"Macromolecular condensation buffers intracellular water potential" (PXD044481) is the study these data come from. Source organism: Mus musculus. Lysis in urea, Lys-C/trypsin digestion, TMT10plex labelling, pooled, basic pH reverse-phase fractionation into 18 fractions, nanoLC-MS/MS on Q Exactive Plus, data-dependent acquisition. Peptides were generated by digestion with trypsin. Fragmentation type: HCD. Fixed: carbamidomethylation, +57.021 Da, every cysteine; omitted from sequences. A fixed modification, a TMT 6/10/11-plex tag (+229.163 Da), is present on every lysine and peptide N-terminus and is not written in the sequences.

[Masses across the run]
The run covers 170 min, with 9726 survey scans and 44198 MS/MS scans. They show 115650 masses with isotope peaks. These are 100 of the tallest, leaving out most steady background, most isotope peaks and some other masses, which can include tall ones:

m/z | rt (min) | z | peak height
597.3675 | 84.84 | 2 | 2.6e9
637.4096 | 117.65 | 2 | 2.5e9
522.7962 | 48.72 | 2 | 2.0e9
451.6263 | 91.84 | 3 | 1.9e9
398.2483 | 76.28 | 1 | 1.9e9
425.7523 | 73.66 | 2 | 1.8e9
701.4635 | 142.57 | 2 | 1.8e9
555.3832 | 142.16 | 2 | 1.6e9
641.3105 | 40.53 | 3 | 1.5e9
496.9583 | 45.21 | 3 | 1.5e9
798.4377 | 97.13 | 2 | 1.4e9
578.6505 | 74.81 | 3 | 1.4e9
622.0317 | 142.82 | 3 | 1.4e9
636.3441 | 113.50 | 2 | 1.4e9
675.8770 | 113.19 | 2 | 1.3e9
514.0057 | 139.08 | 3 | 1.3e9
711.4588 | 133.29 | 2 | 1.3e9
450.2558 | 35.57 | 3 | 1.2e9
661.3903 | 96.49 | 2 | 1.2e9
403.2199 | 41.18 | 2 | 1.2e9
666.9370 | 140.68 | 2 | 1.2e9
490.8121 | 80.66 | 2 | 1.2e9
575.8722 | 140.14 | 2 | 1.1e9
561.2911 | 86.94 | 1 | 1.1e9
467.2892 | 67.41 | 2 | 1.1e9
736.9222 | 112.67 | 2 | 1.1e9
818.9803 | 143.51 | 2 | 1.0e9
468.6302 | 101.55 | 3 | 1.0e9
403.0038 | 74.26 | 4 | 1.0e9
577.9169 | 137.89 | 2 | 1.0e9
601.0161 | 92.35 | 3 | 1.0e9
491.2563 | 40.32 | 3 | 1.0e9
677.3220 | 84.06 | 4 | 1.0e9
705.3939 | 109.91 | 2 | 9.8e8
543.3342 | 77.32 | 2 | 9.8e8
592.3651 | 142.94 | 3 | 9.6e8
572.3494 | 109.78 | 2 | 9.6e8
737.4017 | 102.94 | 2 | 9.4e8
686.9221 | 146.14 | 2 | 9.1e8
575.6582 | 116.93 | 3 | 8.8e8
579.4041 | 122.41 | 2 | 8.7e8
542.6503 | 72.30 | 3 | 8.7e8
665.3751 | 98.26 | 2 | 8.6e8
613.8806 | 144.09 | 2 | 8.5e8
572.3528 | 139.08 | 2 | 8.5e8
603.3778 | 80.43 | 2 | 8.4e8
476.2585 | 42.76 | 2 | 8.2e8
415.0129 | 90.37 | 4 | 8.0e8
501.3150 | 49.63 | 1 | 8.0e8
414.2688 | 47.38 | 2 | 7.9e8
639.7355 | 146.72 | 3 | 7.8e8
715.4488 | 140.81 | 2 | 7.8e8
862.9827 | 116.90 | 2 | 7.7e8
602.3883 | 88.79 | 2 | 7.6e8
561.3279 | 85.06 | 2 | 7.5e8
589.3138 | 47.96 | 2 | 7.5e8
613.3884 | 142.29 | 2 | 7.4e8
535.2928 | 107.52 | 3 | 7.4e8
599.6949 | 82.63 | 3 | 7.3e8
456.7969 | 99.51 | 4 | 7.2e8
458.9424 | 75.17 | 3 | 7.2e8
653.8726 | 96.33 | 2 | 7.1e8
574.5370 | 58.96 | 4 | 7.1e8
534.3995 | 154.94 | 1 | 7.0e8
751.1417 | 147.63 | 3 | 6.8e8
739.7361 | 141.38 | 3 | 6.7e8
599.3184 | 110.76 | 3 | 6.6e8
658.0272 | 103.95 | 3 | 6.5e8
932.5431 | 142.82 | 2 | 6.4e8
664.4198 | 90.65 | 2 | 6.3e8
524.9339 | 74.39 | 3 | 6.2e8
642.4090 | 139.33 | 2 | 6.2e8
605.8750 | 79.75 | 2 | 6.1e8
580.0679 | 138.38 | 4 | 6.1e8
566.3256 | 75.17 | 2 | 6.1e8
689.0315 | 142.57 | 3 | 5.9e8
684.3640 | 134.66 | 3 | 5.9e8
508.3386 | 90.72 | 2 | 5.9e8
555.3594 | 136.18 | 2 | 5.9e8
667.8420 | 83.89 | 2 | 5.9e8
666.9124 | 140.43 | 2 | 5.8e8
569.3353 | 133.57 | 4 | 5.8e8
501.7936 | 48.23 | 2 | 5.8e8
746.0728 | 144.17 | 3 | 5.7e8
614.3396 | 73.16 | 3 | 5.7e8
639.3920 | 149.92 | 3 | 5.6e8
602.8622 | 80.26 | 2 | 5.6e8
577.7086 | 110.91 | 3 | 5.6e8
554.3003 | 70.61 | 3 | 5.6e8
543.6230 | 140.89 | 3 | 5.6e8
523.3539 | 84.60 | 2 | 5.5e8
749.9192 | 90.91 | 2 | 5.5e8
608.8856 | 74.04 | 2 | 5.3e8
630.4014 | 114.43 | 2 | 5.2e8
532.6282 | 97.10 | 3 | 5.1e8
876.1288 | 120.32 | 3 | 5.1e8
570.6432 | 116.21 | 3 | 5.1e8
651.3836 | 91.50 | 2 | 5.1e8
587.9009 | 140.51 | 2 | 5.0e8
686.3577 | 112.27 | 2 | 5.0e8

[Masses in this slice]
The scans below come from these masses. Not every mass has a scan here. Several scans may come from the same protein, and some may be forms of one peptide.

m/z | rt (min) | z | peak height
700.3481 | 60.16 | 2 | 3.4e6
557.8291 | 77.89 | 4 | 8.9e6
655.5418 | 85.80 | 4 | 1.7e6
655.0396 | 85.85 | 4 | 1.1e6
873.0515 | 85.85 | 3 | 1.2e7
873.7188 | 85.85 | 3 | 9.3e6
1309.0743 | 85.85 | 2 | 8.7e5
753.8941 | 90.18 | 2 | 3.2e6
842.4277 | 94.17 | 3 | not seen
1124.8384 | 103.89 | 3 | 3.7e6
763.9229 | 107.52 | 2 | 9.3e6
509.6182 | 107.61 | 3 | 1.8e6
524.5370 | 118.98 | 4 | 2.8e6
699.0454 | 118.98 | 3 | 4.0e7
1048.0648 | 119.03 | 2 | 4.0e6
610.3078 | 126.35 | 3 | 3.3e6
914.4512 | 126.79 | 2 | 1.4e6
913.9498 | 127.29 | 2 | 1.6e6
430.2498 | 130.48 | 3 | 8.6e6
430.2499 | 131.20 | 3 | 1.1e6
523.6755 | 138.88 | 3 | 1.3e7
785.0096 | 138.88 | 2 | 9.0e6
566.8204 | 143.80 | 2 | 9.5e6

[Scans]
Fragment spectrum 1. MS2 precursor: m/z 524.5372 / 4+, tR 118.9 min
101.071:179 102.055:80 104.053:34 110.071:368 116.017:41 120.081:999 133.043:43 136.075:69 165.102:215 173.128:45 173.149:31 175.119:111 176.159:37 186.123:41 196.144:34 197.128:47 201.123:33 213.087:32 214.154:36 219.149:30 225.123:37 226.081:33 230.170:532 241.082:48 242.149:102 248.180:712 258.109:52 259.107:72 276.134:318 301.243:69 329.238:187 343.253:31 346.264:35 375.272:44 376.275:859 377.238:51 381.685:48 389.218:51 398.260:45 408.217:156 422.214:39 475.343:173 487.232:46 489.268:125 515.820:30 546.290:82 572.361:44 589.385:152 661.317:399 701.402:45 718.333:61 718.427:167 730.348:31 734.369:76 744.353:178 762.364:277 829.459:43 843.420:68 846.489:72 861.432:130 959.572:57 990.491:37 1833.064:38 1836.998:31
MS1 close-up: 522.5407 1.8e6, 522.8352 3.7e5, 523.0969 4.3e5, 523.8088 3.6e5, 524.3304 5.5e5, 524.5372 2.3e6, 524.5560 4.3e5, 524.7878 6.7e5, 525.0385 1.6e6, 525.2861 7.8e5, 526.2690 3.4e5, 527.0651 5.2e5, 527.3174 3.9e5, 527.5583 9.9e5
Fragment annotation:
- 376.275: y1
- 475.343: y2
- 589.385: y3
- 718.427: y4
- 846.489: y5
- 959.572: y6
- 329.238: b1
- 489.268: b2
- 546.290: b3
- 661.317: b4
- 762.364: b5
- 861.432: b6
- 572.361: y3-NH3
- 701.402: y4-NH3
- 829.459: y5-NH3
- 744.353: b5-H2O
- 843.420: b6-H2O
- 990.491: b7-H2O
- 301.243: a1
- 734.369: a5
- 173.128: TV-CO internal
- 201.123: TV internal
- 214.154: QL-CO internal
- 242.149: QL internal
- 258.109: QE internal
- 276.134: FQ internal
- 389.218: FQL internal
- 101.071: Imm-Q
- 102.055: Imm-E
- 120.081: Imm-F
- 133.043: Imm-C(cam)
- 230.170: intact tag
Assignment: VCGDTVFQLQENVK, firm, 99%
Source protein: Integrin alpha-7 (Itga7, Q61738)

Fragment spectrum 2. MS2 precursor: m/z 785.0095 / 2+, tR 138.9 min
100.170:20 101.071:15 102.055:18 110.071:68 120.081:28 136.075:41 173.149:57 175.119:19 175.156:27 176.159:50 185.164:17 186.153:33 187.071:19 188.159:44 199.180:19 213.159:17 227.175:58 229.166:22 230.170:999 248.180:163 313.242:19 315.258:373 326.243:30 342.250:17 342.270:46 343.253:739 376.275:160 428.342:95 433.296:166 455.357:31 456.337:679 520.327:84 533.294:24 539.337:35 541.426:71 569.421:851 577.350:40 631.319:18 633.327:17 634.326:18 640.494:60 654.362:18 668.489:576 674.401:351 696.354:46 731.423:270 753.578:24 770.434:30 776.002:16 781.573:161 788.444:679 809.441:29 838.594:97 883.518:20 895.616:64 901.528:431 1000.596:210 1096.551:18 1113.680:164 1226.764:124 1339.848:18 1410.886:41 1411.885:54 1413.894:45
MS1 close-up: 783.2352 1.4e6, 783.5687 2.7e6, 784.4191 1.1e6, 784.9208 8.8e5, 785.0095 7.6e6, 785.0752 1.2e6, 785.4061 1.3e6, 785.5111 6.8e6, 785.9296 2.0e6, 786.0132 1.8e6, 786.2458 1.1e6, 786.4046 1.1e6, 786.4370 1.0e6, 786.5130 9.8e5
Fragment annotation:
- 376.275: y1
- 433.296: y2
- 520.327: y3
- 577.350: y4
- 674.401: y5
- 731.423: y6
- 788.444: y7
- 901.528: y8
- 1000.596: y9
- 1113.680: y10
- 1226.764: y11
- 343.253: b1
- 456.337: b2
- 569.421: b3
- 668.489: b4
- 781.573: b5
- 838.594: b6
- 895.616: b7
- 770.434: y7-H2O
- 883.518: y8-H2O
- 315.258: a1
- 428.342: a2
- 541.426: a3
- 640.494: a4
- 753.578: a5
- 776.002: prec-H2O²⁺
- 185.164: LV-CO internal
- 199.180: IL-CO internal
- 213.159: LV internal
- 227.175: IL internal
- 326.243: ILV internal
- 230.170: intact tag
Assignment: IILVIGGPGSGK, firm, 99%
Source protein: Adenylate kinase isoenzyme 5 (Ak5, Q920P5)

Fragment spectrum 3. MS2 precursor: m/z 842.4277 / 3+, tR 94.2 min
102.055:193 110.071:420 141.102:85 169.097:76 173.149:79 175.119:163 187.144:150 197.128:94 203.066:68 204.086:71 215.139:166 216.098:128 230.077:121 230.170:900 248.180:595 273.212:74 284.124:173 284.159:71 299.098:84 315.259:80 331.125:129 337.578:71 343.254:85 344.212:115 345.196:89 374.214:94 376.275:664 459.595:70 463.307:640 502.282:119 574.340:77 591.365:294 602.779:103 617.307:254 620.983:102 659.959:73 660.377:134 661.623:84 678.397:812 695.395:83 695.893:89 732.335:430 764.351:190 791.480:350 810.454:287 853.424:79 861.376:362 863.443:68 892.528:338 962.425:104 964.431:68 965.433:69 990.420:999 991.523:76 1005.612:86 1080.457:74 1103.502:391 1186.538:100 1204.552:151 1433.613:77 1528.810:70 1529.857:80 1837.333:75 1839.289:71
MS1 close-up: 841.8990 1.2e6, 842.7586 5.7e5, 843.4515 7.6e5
Fragment annotation:
- 376.275: y1
- 463.307: y2
- 591.365: y3
- 678.397: y4
- 791.480: y5
- 892.528: y6
- 1005.612: y7
- 344.212: b1
- 502.282: b3
- 617.307: b4
- 732.335: b5
- 861.376: b6
- 990.420: b7
- 1103.502: b8
- 1204.552: b9
- 1433.613: b11
- 574.340: y3-NH3
- 1186.538: b9-H2O
- 962.425: a7
- 187.144: LT-CO internal
- 197.128: LT-H2O internal
- 203.066: DS internal
- 215.139: LT internal
- 216.098: TN internal
- 230.077: ND internal
- 331.125: TND internal
- 102.055: Imm-E
- 230.170: intact tag
Assignment: NSADDEELTNDSLTLSQSK, firm, 99%
Source protein: PHD finger protein 14 (Phf14, Q9D4H9)

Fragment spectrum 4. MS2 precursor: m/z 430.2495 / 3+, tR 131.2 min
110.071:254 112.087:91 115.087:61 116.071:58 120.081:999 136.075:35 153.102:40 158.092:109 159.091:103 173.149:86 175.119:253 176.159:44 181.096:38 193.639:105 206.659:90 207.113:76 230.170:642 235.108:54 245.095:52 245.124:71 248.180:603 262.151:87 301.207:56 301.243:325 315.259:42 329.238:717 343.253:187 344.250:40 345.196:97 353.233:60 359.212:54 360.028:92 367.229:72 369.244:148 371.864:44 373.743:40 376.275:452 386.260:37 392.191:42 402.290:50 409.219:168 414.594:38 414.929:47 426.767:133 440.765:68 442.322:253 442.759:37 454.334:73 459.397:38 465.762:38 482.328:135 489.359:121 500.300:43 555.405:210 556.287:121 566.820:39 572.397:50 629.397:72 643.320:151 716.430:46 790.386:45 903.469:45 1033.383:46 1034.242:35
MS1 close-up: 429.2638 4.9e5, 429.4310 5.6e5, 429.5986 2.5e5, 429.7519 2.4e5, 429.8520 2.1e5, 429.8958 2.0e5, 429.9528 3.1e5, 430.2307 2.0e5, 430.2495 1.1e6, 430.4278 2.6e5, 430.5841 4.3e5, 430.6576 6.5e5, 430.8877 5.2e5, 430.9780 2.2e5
Fragment annotation:
- 175.119: y1
- 262.151: y2
- 409.219: y3
- 556.287: y4
- 643.320: y5
- 790.386: y6
- 903.469: y7
- 193.639: b1²⁺
- 367.229: b4²⁺
- 440.765: b5²⁺
- 158.092: y1-NH3
- 245.124: y2-NH3
- 392.191: y3-NH3
- 482.328: b2-NH3
- 629.397: b3-NH3
- 716.430: b4-NH3
- 112.087: Imm-R-NH3
- 120.081: Imm-F
- 230.170: intact tag
Assignment: RLFSFFSR, firm, 99%
Source protein: RILP-like protein 1 (Rilpl1, Q9JJC6)

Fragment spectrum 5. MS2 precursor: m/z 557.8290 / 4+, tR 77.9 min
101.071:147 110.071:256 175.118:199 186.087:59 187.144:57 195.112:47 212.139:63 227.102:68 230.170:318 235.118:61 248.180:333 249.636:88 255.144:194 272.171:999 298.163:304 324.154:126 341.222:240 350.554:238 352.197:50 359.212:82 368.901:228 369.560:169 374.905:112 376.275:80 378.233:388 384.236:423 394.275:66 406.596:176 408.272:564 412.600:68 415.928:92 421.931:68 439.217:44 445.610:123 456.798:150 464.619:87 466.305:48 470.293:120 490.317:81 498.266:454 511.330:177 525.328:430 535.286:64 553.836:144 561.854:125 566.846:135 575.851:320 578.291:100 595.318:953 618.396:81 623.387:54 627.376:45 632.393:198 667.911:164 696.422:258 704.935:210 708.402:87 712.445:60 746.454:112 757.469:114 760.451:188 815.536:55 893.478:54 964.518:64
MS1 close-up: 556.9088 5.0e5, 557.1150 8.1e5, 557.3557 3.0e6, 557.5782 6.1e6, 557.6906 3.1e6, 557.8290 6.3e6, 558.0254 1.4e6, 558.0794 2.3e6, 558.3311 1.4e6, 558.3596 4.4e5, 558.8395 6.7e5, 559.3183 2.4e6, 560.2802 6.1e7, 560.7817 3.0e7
Fragment annotation:
- 175.118: y1
- 272.171: y2
- 498.266: y4
- 249.636: y4²⁺
- 595.318: y5
- 298.163: y5²⁺
- 708.402: y6
- 893.478: y8
- 964.518: y9
- 359.212: b1
- 815.536: b3
- 408.272: b3²⁺
- 456.798: b4²⁺
- 525.328: b5²⁺
- 350.554: b5³⁺
- 575.851: b6²⁺
- 384.236: b6³⁺
- 632.393: b7²⁺
- 421.931: b7³⁺
- 667.911: b8²⁺
- 445.610: b8³⁺
- 696.422: b9²⁺
- 464.619: b9³⁺
- 760.451: b10²⁺
- 255.144: y2-NH3
- 578.291: y5-NH3
- 566.846: b6-H2O²⁺
- 623.387: b7-H2O²⁺
- 186.087: GQ internal
- 195.112: PP internal
- 227.102: PE internal
- 235.118: PH internal
- 324.154: PPE internal
- 352.197: HTL internal
- 101.071: Imm-Q
- 110.071: Imm-H
- 230.170: intact tag
Assignment: EVKPHTLAGQLPPEPR as its M+1 isotope, firm, 99%
Source protein: Extracellular matrix protein 1 (ECM1, A0A8T9ITP3)

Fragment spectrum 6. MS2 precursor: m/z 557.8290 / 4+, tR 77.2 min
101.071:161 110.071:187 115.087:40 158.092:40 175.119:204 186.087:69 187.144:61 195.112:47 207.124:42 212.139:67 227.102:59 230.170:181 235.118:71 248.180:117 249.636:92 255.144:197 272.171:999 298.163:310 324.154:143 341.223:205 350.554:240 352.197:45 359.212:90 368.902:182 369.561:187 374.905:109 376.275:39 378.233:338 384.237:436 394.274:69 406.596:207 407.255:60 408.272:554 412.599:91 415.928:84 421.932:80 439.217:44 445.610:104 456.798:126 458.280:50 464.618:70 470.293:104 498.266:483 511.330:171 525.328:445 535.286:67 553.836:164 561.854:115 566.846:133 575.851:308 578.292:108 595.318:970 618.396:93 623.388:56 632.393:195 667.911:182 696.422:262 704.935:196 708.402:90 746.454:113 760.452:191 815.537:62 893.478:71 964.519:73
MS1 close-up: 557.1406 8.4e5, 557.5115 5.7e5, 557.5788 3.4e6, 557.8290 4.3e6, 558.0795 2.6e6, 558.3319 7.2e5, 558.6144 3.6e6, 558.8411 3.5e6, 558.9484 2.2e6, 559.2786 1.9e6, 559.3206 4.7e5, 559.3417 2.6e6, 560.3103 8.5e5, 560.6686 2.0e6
Fragment annotation:
- 175.119: y1
- 272.171: y2
- 498.266: y4
- 249.636: y4²⁺
- 595.318: y5
- 298.163: y5²⁺
- 708.402: y6
- 893.478: y8
- 964.519: y9
- 359.212: b1
- 458.280: b2
- 815.537: b3
- 408.272: b3²⁺
- 456.798: b4²⁺
- 525.328: b5²⁺
- 350.554: b5³⁺
- 575.851: b6²⁺
- 384.237: b6³⁺
- 632.393: b7²⁺
- 421.932: b7³⁺
- 667.911: b8²⁺
- 445.610: b8³⁺
- 696.422: b9²⁺
- 464.618: b9³⁺
- 760.452: b10²⁺
- 158.092: y1-NH3
- 255.144: y2-NH3
- 578.292: y5-NH3
- 566.846: b6-H2O²⁺
- 623.388: b7-H2O²⁺
- 186.087: GQ internal
- 195.112: PP internal
- 207.124: PH-CO internal
- 227.102: PE internal
- 235.118: PH internal
- 324.154: PPE internal
- 352.197: HTL internal
- 101.071: Imm-Q
- 110.071: Imm-H
- 230.170: intact tag
Assignment: EVKPHTLAGQLPPEPR as its M+1 isotope, firm, 99%
Source protein: Extracellular matrix protein 1 (ECM1, A0A8T9ITP3)

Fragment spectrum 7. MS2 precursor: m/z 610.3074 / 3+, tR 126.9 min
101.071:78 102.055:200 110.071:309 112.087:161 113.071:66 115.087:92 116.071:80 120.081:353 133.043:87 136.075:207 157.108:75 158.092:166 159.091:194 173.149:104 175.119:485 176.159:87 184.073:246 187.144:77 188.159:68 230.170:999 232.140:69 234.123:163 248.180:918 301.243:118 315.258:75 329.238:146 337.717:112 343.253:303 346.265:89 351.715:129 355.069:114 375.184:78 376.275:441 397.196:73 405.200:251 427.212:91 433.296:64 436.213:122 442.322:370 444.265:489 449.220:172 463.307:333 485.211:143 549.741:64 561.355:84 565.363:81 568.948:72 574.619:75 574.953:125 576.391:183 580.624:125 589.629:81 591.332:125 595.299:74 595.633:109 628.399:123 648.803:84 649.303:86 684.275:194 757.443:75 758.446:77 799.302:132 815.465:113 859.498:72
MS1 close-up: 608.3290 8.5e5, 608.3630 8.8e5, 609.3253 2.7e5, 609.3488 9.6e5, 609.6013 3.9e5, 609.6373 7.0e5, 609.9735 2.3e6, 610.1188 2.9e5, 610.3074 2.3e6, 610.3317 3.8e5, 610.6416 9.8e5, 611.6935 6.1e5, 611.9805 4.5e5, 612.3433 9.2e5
Fragment annotation:
- 175.119: y1
- 684.275: y5
- 799.302: y6
- 343.253: b1
- 442.322: b2
- 628.399: b3
- 757.443: b4
- 157.108: y1-H2O
- 158.092: y1-NH3
- 315.258: a1
- 102.055: Imm-E
- 112.087: Imm-R-NH3
- 133.043: Imm-C(cam)
- 136.075: Imm-Y
- 159.091: Imm-W
- 230.170: intact tag
- 758.446: b4 13C
Assignment: LVWEGTLDGYCER as its M+2 isotope, good, 90%
Source protein: Extracellular matrix protein 1 (ECM1, A0A8T9ITP3)

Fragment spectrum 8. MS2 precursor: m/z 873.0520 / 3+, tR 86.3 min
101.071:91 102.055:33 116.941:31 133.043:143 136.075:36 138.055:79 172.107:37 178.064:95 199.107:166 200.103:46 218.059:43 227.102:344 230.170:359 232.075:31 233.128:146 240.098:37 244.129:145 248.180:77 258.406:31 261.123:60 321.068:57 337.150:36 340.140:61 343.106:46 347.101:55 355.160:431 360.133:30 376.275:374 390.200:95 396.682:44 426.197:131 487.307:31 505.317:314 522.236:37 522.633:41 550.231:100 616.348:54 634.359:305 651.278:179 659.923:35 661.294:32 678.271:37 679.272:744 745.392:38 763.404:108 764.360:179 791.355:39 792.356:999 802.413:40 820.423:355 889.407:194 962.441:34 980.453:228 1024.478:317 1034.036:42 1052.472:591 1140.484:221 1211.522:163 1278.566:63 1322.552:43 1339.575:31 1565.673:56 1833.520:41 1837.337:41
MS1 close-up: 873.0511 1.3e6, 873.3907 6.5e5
Fragment annotation:
- 376.275: y1
- 505.317: y2
- 634.359: y3
- 763.404: y4
- 820.423: y5
- 980.453: y6
- 1140.484: y7
- 1211.522: y8
- 1339.575: y9
- 1565.673: y11
- 390.200: b1
- 550.231: b2
- 679.272: b3
- 792.356: b4
- 889.407: b5
- 1052.472: b6
- 1278.566: b8
- 487.307: y2-H2O
- 616.348: y3-H2O
- 745.392: y4-H2O
- 802.413: y5-H2O
- 962.441: y6-H2O
- 1322.552: y9-NH3
- 661.294: y9-H2O²⁺
- 522.236: a2
- 651.278: a3
- 764.360: a4
- 1024.478: a6
- 172.107: QA-CO internal
- 199.107: PE-CO internal
- 200.103: QA internal
- 218.059: CG internal
- 227.102: PE internal
- 232.075: AC internal
- 233.128: PY-CO internal
- 261.123: PY internal
- 321.068: CC internal
- 337.150: PEQ-H2O internal
- 347.101: CGE internal
- 355.160: PEQ internal
- 360.133: QAC internal
- 426.197: PEQA internal
- 101.071: Imm-Q
- 102.055: Imm-E
- 133.043: Imm-C(cam)
- 136.075: Imm-Y
- 230.170: intact tag
Assignment: CCELPYPEQACCGEEEK, firm, 99%
Source protein: Extracellular matrix protein 1 (ECM1, A0A8T9ITP3)

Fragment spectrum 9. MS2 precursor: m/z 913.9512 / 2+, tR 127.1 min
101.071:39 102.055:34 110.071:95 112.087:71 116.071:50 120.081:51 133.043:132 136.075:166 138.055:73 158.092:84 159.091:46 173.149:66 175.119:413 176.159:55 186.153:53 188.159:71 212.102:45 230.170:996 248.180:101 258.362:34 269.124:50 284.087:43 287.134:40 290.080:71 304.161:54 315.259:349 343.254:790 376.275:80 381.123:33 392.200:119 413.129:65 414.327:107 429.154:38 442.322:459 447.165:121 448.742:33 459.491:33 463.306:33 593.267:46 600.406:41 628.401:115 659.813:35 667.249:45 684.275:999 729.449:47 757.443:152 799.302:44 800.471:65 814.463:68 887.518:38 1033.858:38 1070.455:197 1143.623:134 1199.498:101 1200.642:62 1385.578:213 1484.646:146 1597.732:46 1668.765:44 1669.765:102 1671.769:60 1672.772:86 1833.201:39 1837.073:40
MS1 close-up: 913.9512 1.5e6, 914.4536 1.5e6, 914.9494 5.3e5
Fragment annotation:
- 175.119: y1
- 304.161: y2
- 684.275: y5
- 799.302: y6
- 1070.455: y9
- 1199.498: y10
- 1385.578: y11
- 1484.646: y12
- 343.254: b1
- 442.322: b2
- 628.401: b3
- 757.443: b4
- 814.463: b5
- 1143.623: b8
- 1200.642: b9
- 158.092: y1-NH3
- 287.134: y2-NH3
- 447.165: y3-NH3
- 667.249: y5-NH3
- 315.259: a1
- 414.327: a2
- 600.406: a3
- 729.449: a4
- 290.080: CE internal
- 381.123: GYC internal
- 102.055: Imm-E
- 112.087: Imm-R-NH3
- 133.043: Imm-C(cam)
- 136.075: Imm-Y
- 159.091: Imm-W
- 230.170: intact tag
Assignment: LVWEGTLDGYCER, firm, 99%
Source protein: Extracellular matrix protein 1 (ECM1, A0A8T9ITP3)

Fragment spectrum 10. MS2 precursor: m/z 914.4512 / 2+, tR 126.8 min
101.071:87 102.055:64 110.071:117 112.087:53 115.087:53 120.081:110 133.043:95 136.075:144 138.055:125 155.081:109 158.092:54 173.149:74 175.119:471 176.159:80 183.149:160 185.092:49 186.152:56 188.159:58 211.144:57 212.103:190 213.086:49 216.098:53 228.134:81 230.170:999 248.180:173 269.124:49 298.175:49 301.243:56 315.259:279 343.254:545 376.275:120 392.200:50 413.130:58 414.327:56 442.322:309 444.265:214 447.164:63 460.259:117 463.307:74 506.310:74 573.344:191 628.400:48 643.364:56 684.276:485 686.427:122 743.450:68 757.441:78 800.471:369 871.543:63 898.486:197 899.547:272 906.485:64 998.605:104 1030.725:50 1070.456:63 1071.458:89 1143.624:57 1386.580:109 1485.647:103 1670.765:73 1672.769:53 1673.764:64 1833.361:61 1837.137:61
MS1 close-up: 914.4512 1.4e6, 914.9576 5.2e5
Fragment annotation:
- 175.119: y1
- 684.276: y5
- 1070.456: y9
- 343.254: b1
- 442.322: b2
- 628.400: b3
- 757.441: b4
- 1143.624: b8
- 158.092: y1-NH3
- 447.164: y3-NH3
- 315.259: a1
- 414.327: a2
- 102.055: Imm-E
- 112.087: Imm-R-NH3
- 133.043: Imm-C(cam)
- 136.075: Imm-Y
- 230.170: intact tag
- 1071.458: y9 13C
Assignment: LVWEGTLDGYCER as its M+1 isotope, firm, 99%
Source protein: Extracellular matrix protein 1 (ECM1, A0A8T9ITP3)

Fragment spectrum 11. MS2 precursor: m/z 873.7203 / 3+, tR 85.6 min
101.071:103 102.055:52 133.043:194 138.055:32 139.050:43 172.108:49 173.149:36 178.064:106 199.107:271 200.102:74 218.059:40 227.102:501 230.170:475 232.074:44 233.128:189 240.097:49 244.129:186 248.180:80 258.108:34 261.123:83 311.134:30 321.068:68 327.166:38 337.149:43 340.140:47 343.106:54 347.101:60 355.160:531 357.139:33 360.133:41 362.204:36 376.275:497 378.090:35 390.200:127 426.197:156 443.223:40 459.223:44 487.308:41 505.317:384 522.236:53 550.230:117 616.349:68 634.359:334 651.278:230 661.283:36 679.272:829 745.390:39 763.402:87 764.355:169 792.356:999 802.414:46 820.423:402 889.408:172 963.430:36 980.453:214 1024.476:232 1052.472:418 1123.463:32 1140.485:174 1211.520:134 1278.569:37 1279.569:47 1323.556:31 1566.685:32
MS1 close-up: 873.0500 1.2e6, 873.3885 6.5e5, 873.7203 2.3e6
Fragment annotation:
- 376.275: y1
- 505.317: y2
- 634.359: y3
- 763.402: y4
- 820.423: y5
- 980.453: y6
- 1140.485: y7
- 1211.520: y8
- 390.200: b1
- 550.230: b2
- 679.272: b3
- 792.356: b4
- 889.408: b5
- 1052.472: b6
- 1278.569: b8
- 487.308: y2-H2O
- 616.349: y3-H2O
- 745.390: y4-H2O
- 802.414: y5-H2O
- 963.430: y6-NH3
- 1123.463: y7-NH3
- 661.283: y9-H2O²⁺
- 362.204: a1
- 522.236: a2
- 651.278: a3
- 1024.476: a6
- 172.108: QA-CO internal
- 199.107: PE-CO internal
- 200.102: QA internal
- 218.059: CG internal
- 227.102: PE internal
- 232.074: AC internal
- 233.128: PY-CO internal
- 240.097: EQ-H2O internal
- 258.108: EQ internal
- 261.123: PY internal
- 321.068: CC internal
- 337.149: PEQ-H2O internal
- 347.101: CGE internal
- 355.160: PEQ internal
- 360.133: QAC internal
- 378.090: CCG internal
- 426.197: PEQA internal
- 101.071: Imm-Q
- 102.055: Imm-E
- 133.043: Imm-C(cam)
- 230.170: intact tag
- 1279.569: b8 13C
Assignment: CCELPYPEQACCGEEEK as its M+2 isotope, firm, 99%
Source protein: Extracellular matrix protein 1 (ECM1, A0A8T9ITP3)

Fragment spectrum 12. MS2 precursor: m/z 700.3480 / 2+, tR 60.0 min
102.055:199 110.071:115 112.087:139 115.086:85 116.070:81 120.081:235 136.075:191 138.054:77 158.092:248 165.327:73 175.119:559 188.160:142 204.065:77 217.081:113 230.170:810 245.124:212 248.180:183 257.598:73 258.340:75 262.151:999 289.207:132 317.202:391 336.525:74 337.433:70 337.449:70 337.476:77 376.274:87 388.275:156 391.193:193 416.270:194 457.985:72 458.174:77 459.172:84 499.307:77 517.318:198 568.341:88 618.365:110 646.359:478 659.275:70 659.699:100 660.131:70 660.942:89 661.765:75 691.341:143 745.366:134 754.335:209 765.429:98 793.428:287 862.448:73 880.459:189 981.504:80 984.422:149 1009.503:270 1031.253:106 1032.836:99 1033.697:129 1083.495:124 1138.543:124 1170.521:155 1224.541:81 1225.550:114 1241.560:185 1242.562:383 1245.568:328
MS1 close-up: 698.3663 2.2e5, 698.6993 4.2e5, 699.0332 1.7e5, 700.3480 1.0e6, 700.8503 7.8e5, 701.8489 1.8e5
Fragment annotation:
- 175.119: y1
- 262.151: y2
- 391.193: y3
- 754.335: y6
- 984.422: y8
- 1083.495: y9
- 317.202: b1
- 416.270: b2
- 517.318: b3
- 646.359: b4
- 793.428: b5
- 880.459: b6
- 1009.503: b7
- 1138.543: b8
- 158.092: y1-NH3
- 245.124: y2-NH3
- 499.307: b3-H2O
- 862.448: b6-H2O
- 289.207: a1
- 388.275: a2
- 618.365: a4
- 765.429: a5
- 981.504: a7
- 691.341: prec-H2O²⁺
- 217.081: SE internal
- 102.055: Imm-E
- 112.087: Imm-R-NH3
- 120.081: Imm-F
- 230.170: intact tag
Assignment: SVTEFSEESR, firm, 99%
Source protein: Serine/threonine-protein kinase RIO2 (Riok2, Q9CQS5)

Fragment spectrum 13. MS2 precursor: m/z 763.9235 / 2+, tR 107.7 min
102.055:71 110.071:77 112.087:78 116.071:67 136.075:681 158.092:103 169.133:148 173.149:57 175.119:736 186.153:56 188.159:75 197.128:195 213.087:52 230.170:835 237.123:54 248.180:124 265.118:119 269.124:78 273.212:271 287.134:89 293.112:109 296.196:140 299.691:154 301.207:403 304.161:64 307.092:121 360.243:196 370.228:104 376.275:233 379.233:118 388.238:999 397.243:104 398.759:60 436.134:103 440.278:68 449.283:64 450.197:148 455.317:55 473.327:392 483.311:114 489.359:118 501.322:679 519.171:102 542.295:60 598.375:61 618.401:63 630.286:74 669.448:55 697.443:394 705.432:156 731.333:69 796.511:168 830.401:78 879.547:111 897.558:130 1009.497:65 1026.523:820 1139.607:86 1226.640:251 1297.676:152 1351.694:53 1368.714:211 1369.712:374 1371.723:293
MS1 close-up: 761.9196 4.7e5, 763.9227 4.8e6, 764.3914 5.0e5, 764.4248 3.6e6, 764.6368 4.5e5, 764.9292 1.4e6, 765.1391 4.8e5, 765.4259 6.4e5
Fragment annotation:
- 175.119: y1
- 304.161: y2
- 630.286: y4
- 731.333: y5
- 830.401: y6
- 1026.523: y8
- 1139.607: y9
- 1226.640: y10
- 301.207: b1
- 388.238: b2
- 501.322: b3
- 598.375: b4
- 697.443: b5
- 796.511: b6
- 897.558: b7
- 158.092: y1-NH3
- 287.134: y2-NH3
- 450.197: y3-NH3
- 1009.497: y8-NH3
- 370.228: b2-H2O
- 483.311: b3-H2O
- 879.547: b7-H2O
- 273.212: a1
- 360.243: a2
- 473.327: a3
- 669.448: a5
- 169.133: PV-CO internal
- 197.128: PV internal
- 237.123: TY-CO internal
- 265.118: TY internal
- 293.112: YE internal
- 296.196: PVV internal
- 397.243: SIPV internal
- 102.055: Imm-E
- 112.087: Imm-R-NH3
- 136.075: Imm-Y
- 230.170: intact tag
Assignment: ASIPVVTYYER, firm, 99%
Source protein: Adenylate kinase isoenzyme 5 (Ak5, Q920P5)

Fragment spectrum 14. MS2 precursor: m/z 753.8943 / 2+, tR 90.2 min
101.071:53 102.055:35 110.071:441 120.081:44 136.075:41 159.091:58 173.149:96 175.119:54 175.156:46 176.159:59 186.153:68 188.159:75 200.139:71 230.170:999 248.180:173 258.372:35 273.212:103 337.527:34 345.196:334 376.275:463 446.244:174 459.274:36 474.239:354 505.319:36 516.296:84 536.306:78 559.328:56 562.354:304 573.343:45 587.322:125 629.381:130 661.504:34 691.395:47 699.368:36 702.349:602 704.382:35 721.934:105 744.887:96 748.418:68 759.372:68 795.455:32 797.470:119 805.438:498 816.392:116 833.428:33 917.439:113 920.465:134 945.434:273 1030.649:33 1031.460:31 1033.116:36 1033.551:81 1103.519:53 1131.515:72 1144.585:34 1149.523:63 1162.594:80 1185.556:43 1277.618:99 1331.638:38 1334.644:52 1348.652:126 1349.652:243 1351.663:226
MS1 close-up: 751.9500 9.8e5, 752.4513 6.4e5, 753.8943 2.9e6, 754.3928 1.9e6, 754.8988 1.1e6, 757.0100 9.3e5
Fragment annotation:
- 376.275: y1
- 562.354: y2
- 691.395: y3
- 748.418: y4
- 805.438: y5
- 920.465: y6
- 1033.551: y7
- 1162.594: y8
- 345.196: b1
- 474.239: b2
- 587.322: b3
- 702.349: b4
- 759.372: b5
- 816.392: b6
- 945.434: b7
- 1131.515: b8
- 1144.585: y8-H2O
- 446.244: a2
- 559.328: a3
- 917.439: a7
- 1103.519: a8
- 744.887: prec-H2O²⁺
- 102.055: Imm-E
- 159.091: Imm-W
- 230.170: intact tag
Assignment: DELDGGEWK, firm, 99%
Source protein: Integrin alpha-7 (Itga7, Q61738)

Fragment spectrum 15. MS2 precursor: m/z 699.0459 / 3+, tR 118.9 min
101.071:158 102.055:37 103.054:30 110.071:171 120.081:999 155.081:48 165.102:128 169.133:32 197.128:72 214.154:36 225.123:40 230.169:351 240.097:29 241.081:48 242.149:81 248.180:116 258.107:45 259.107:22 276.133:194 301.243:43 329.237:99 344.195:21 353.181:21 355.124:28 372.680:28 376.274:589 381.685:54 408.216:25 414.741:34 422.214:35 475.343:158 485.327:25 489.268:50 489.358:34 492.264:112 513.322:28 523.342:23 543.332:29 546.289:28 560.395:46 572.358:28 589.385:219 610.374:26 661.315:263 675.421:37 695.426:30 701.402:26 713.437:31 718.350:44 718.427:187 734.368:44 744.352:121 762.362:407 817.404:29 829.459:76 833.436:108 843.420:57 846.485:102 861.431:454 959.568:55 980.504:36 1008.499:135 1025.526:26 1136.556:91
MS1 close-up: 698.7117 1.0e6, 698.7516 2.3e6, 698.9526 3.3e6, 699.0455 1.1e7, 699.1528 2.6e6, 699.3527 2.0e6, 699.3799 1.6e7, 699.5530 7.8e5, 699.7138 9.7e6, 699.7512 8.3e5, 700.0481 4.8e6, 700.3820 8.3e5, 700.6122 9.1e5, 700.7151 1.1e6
Same neutral mass as scan 1, in a different charge state and at about the same time. Recurring here: scan 1's b5, b6, y1, y2, y3, y4, y5 and y6.
Fragment annotation:
- 376.274: y1
- 475.343: y2
- 589.385: y3
- 718.427: y4
- 846.485: y5
- 959.568: y6
- 329.237: b1
- 489.268: b2
- 546.289: b3
- 661.315: b4
- 762.362: b5
- 861.431: b6
- 1008.499: b7
- 1136.556: b8
- 572.358: y3-NH3
- 701.402: y4-NH3
- 829.459: y5-NH3
- 414.741: y5-H2O²⁺
- 744.352: b5-H2O
- 843.420: b6-H2O
- 301.243: a1
- 734.368: a5
- 833.436: a6
- 980.504: a7
- 214.154: QL-CO internal
- 240.097: QE-H2O internal
- 242.149: QL internal
- 258.107: QE internal
- 276.133: FQ internal
- 101.071: Imm-Q
- 102.055: Imm-E
- 120.081: Imm-F
- 230.169: intact tag
Assignment: VCGDTVFQLQENVK, firm, 99%
Source protein: Integrin alpha-7 (Itga7, Q61738)

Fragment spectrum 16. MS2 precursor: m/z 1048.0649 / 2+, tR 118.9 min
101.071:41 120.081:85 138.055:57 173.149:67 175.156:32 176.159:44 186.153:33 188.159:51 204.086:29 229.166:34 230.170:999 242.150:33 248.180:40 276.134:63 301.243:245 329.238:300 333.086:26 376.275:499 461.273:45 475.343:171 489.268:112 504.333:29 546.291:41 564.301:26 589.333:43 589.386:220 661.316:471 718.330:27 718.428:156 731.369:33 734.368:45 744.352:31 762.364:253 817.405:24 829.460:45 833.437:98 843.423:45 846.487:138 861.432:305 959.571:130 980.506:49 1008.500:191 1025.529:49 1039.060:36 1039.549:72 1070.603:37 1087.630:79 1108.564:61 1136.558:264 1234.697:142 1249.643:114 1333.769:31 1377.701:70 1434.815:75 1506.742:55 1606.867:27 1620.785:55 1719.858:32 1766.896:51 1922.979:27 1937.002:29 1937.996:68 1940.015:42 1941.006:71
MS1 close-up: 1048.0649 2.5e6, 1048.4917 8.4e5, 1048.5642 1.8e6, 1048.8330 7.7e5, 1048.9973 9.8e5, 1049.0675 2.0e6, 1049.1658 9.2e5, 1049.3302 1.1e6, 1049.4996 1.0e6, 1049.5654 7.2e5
Same neutral mass as scan 15, in a different charge state and at about the same time. Shared peaks include that scan's b7, b8, y1, y2, y3, y4, y5 and y6.
Fragment annotation:
- 376.275: y1
- 475.343: y2
- 589.386: y3
- 718.428: y4
- 846.487: y5
- 959.571: y6
- 1087.630: y7
- 1234.697: y8
- 1333.769: y9
- 1434.815: y10
- 1606.867: y12
- 1766.896: y13
- 329.238: b1
- 489.268: b2
- 546.291: b3
- 661.316: b4
- 762.364: b5
- 861.432: b6
- 1008.500: b7
- 1136.558: b8
- 1249.643: b9
- 1377.701: b10
- 1506.742: b11
- 1620.785: b12
- 1719.858: b13
- 829.460: y5-NH3
- 1070.603: y7-NH3
- 744.352: b5-H2O
- 843.423: b6-H2O
- 301.243: a1
- 461.273: a2
- 734.368: a5
- 833.437: a6
- 980.506: a7
- 1108.564: a8
- 1039.060: prec-H2O²⁺
- 1039.549: prec-NH3²⁺
- 242.150: QL internal
- 276.134: FQ internal
- 333.086: CGD internal
- 101.071: Imm-Q
- 120.081: Imm-F
- 230.170: intact tag
Assignment: VCGDTVFQLQENVK, firm, 99%
Source protein: Integrin alpha-7 (Itga7, Q61738)

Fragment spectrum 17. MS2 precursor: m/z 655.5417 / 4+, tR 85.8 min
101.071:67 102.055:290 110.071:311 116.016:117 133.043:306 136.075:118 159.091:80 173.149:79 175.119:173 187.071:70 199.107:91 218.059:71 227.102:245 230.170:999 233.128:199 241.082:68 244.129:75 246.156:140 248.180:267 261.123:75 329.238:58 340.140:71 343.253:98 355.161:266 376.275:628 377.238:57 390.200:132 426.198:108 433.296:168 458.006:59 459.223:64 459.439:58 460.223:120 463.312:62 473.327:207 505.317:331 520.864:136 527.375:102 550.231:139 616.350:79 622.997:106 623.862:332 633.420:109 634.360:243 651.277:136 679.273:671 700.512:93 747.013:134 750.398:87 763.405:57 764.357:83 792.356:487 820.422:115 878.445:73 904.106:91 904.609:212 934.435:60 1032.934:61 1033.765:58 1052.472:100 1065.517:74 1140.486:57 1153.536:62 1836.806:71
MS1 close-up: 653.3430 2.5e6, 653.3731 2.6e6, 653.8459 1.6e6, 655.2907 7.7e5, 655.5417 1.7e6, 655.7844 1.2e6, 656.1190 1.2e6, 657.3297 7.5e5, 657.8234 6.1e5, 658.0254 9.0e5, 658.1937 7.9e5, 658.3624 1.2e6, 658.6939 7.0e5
Fragment annotation:
- 376.275: y1
- 505.317: y2
- 634.360: y3
- 763.405: y4
- 820.422: y5
- 1140.486: y7
- 390.200: b1
- 550.231: b2
- 679.273: b3
- 792.356: b4
- 1052.472: b6
- 616.350: y3-H2O
- 651.277: a3
- 764.357: a4
- 355.161: PEQ internal
- 426.198: PEQA internal
- 101.071: Imm-Q
- 102.055: Imm-E
- 133.043: Imm-C(cam)
- 136.075: Imm-Y
- 230.170: intact tag
Assignment: CCELPYPEQACCGEEEK as its M+2 isotope, firm, 99%
Source protein: Extracellular matrix protein 1 (ECM1, A0A8T9ITP3)

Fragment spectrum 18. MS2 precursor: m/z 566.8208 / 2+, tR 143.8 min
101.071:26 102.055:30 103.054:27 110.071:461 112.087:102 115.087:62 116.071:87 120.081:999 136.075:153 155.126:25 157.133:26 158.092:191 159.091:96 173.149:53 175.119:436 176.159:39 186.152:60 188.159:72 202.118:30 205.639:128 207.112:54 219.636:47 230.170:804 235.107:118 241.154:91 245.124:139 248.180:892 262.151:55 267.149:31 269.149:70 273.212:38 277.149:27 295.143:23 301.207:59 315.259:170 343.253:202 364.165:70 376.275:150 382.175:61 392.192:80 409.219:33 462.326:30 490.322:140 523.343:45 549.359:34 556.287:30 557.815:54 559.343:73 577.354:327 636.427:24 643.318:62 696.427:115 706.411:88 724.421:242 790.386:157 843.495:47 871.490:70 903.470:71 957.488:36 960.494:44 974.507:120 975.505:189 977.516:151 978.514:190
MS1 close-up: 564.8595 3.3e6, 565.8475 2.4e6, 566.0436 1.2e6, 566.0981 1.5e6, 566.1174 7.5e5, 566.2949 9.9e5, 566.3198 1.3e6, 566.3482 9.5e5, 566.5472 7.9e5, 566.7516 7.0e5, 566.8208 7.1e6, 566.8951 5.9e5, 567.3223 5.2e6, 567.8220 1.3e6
Compared with scan 4, this peptide measures about 156.10 Da lighter. The peaks in common include scan 4's y1, y2, y3, y4, y5 and y6.
Fragment annotation:
- 175.119: y1
- 262.151: y2
- 409.219: y3
- 556.287: y4
- 643.318: y5
- 790.386: y6
- 343.253: b1
- 490.322: b2
- 577.354: b3
- 724.421: b4
- 871.490: b5
- 158.092: y1-NH3
- 245.124: y2-NH3
- 392.192: y3-NH3
- 559.343: b3-H2O
- 706.411: b4-H2O
- 315.259: a1
- 462.326: a2
- 549.359: a3
- 696.427: a4
- 843.495: a5
- 557.815: prec-H2O²⁺
- 207.112: FS-CO internal
- 235.107: FS internal
- 267.149: FF-CO internal
- 295.143: FF internal
- 364.165: FSF-H2O internal
- 382.175: FSF internal
- 112.087: Imm-R-NH3
- 120.081: Imm-F
- 230.170: intact tag
Assignment: LFSFFSR, firm, 99%
Source protein: RILP-like protein 1 (Rilpl1, Q9JJC6)

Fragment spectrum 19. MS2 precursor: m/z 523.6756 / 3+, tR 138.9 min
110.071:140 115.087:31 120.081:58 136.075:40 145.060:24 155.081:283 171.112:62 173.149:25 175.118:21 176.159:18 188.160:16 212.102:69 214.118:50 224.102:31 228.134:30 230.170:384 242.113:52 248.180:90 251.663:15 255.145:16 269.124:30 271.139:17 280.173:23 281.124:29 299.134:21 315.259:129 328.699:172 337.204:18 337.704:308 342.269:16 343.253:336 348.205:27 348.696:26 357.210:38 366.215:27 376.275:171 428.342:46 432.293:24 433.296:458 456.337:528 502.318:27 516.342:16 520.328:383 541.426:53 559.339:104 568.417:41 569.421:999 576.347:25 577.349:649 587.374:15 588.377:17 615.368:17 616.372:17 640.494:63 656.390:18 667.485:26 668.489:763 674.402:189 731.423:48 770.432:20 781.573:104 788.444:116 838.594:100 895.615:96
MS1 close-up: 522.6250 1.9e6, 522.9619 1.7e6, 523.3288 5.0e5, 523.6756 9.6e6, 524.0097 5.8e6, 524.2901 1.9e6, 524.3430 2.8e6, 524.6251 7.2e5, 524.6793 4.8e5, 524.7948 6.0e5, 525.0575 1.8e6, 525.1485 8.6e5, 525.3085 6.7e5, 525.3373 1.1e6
Same neutral mass as scan 2, at another charge and at about the same time. Recurring here: scan 2's b7, y1, y2, y3, y4, y5, y6 and y7.
Fragment annotation:
- 376.275: y1
- 433.296: y2
- 520.328: y3
- 577.349: y4
- 674.402: y5
- 337.704: y5²⁺
- 731.423: y6
- 366.215: y6²⁺
- 788.444: y7
- 343.253: b1
- 456.337: b2
- 569.421: b3
- 668.489: b4
- 781.573: b5
- 838.594: b6
- 895.615: b7
- 502.318: y3-H2O
- 251.663: y3-H2O²⁺
- 559.339: y4-H2O
- 280.173: y4-H2O²⁺
- 656.390: y5-H2O
- 328.699: y5-H2O²⁺
- 357.210: y6-H2O²⁺
- 770.432: y7-H2O
- 315.259: a1
- 428.342: a2
- 541.426: a3
- 640.494: a4
- 145.060: GS internal
- 155.081: GP internal
- 171.112: IG internal
- 212.102: GGP internal
- 224.102: PGS-H2O internal
- 228.134: IGG internal
- 242.113: PGS internal
- 269.124: GGPG internal
- 299.134: GPGS internal
- 230.170: intact tag
Assignment: IILVIGGPGSGK, firm, 99%
Source protein: Adenylate kinase isoenzyme 5 (Ak5, Q920P5)

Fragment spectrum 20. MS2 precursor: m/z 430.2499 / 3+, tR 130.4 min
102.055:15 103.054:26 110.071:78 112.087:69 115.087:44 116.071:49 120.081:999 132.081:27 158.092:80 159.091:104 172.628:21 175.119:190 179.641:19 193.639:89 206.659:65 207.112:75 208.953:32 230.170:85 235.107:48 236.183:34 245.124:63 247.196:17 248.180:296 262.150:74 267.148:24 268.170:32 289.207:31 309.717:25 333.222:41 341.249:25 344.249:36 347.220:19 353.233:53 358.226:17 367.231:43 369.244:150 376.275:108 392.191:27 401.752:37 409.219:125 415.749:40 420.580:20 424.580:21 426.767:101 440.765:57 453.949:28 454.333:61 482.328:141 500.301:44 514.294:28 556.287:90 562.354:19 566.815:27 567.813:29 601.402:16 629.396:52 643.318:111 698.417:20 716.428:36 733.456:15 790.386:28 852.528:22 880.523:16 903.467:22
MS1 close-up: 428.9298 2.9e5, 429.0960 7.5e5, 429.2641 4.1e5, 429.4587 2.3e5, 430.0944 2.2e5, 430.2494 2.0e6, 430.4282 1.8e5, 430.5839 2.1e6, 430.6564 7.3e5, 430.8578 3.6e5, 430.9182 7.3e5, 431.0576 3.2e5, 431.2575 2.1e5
The same precursor as scan 4. The peaks in common include that scan's b5²⁺, y1, y2, y3, y4, y5, y6 and y7.
Fragment annotation:
- 175.119: y1
- 262.150: y2
- 409.219: y3
- 556.287: y4
- 643.318: y5
- 790.386: y6
- 903.467: y7
- 193.639: b1²⁺
- 733.456: b4
- 367.231: b4²⁺
- 880.523: b5
- 440.765: b5²⁺
- 514.294: b6²⁺
- 158.092: y1-NH3
- 245.124: y2-NH3
- 392.191: y3-NH3
- 482.328: b2-NH3
- 629.396: b3-NH3
- 716.428: b4-NH3
- 358.226: b4-H2O²⁺
- 852.528: a5
- 207.112: FS-CO internal
- 235.107: FS internal
- 112.087: Imm-R-NH3
- 120.081: Imm-F
- 230.170: intact tag
Assignment: RLFSFFSR, firm, 99%
Source protein: RILP-like protein 1 (Rilpl1, Q9JJC6)

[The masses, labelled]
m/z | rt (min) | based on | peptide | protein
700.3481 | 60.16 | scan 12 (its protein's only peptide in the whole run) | SVTEFSEESR | Riok2 (rests on one peptide)
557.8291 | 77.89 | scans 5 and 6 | EVKPHTLAGQLPPEPR as its M+1 isotope | ECM1
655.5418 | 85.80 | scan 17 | CCELPYPEQACCGEEEK as its M+2 isotope | ECM1
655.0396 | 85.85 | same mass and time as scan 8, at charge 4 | CCELPYPEQACCGEEEK | ECM1
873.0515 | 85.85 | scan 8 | CCELPYPEQACCGEEEK | ECM1
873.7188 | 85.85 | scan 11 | CCELPYPEQACCGEEEK as its M+2 isotope | ECM1
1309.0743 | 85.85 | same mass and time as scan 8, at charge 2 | CCELPYPEQACCGEEEK | ECM1
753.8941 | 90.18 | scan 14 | DELDGGEWK | Itga7
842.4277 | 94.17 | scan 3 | NSADDEELTNDSLTLSQSK | Phf14
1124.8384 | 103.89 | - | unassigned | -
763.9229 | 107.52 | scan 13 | ASIPVVTYYER | Ak5
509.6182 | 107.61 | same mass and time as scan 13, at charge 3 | ASIPVVTYYER | Ak5
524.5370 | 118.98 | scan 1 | VCGDTVFQLQENVK | Itga7
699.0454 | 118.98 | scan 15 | VCGDTVFQLQENVK | Itga7
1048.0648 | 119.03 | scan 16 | VCGDTVFQLQENVK | Itga7
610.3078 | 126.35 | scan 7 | LVWEGTLDGYCER as its M+2 isotope | ECM1
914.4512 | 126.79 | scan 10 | LVWEGTLDGYCER as its M+1 isotope | ECM1
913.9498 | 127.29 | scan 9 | LVWEGTLDGYCER | ECM1
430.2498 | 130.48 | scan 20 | RLFSFFSR | Rilpl1
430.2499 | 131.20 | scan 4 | RLFSFFSR | Rilpl1
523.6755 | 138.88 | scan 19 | IILVIGGPGSGK | Ak5
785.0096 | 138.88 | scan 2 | IILVIGGPGSGK | Ak5
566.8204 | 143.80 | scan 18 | LFSFFSR | Rilpl1

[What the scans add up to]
- Scans 1, 14, 15 and 16: 2 peptides of Integrin alpha-7 (Itga7, Q61738). These scans cover residues 174-182 and 614-627 of its 1179 residues.
- Scans 2, 13 and 19: 2 peptides of Adenylate kinase isoenzyme 5 (Ak5, Q920P5). These scans cover residues 134-145 and 524-534 of its 562 residues.
- Scans 4, 18 and 20: 2 peptides of RILP-like protein 1 (Rilpl1, Q9JJC6). These scans cover residues 358-365 of its 406 residues.
- Scans 5, 6, 7, 8, 9, 10, 11 and 17: 3 peptides of Extracellular matrix protein 1 (ECM1, A0A8T9ITP3). These scans cover residues 148-163, 254-266 and 343-359 of its 434 residues.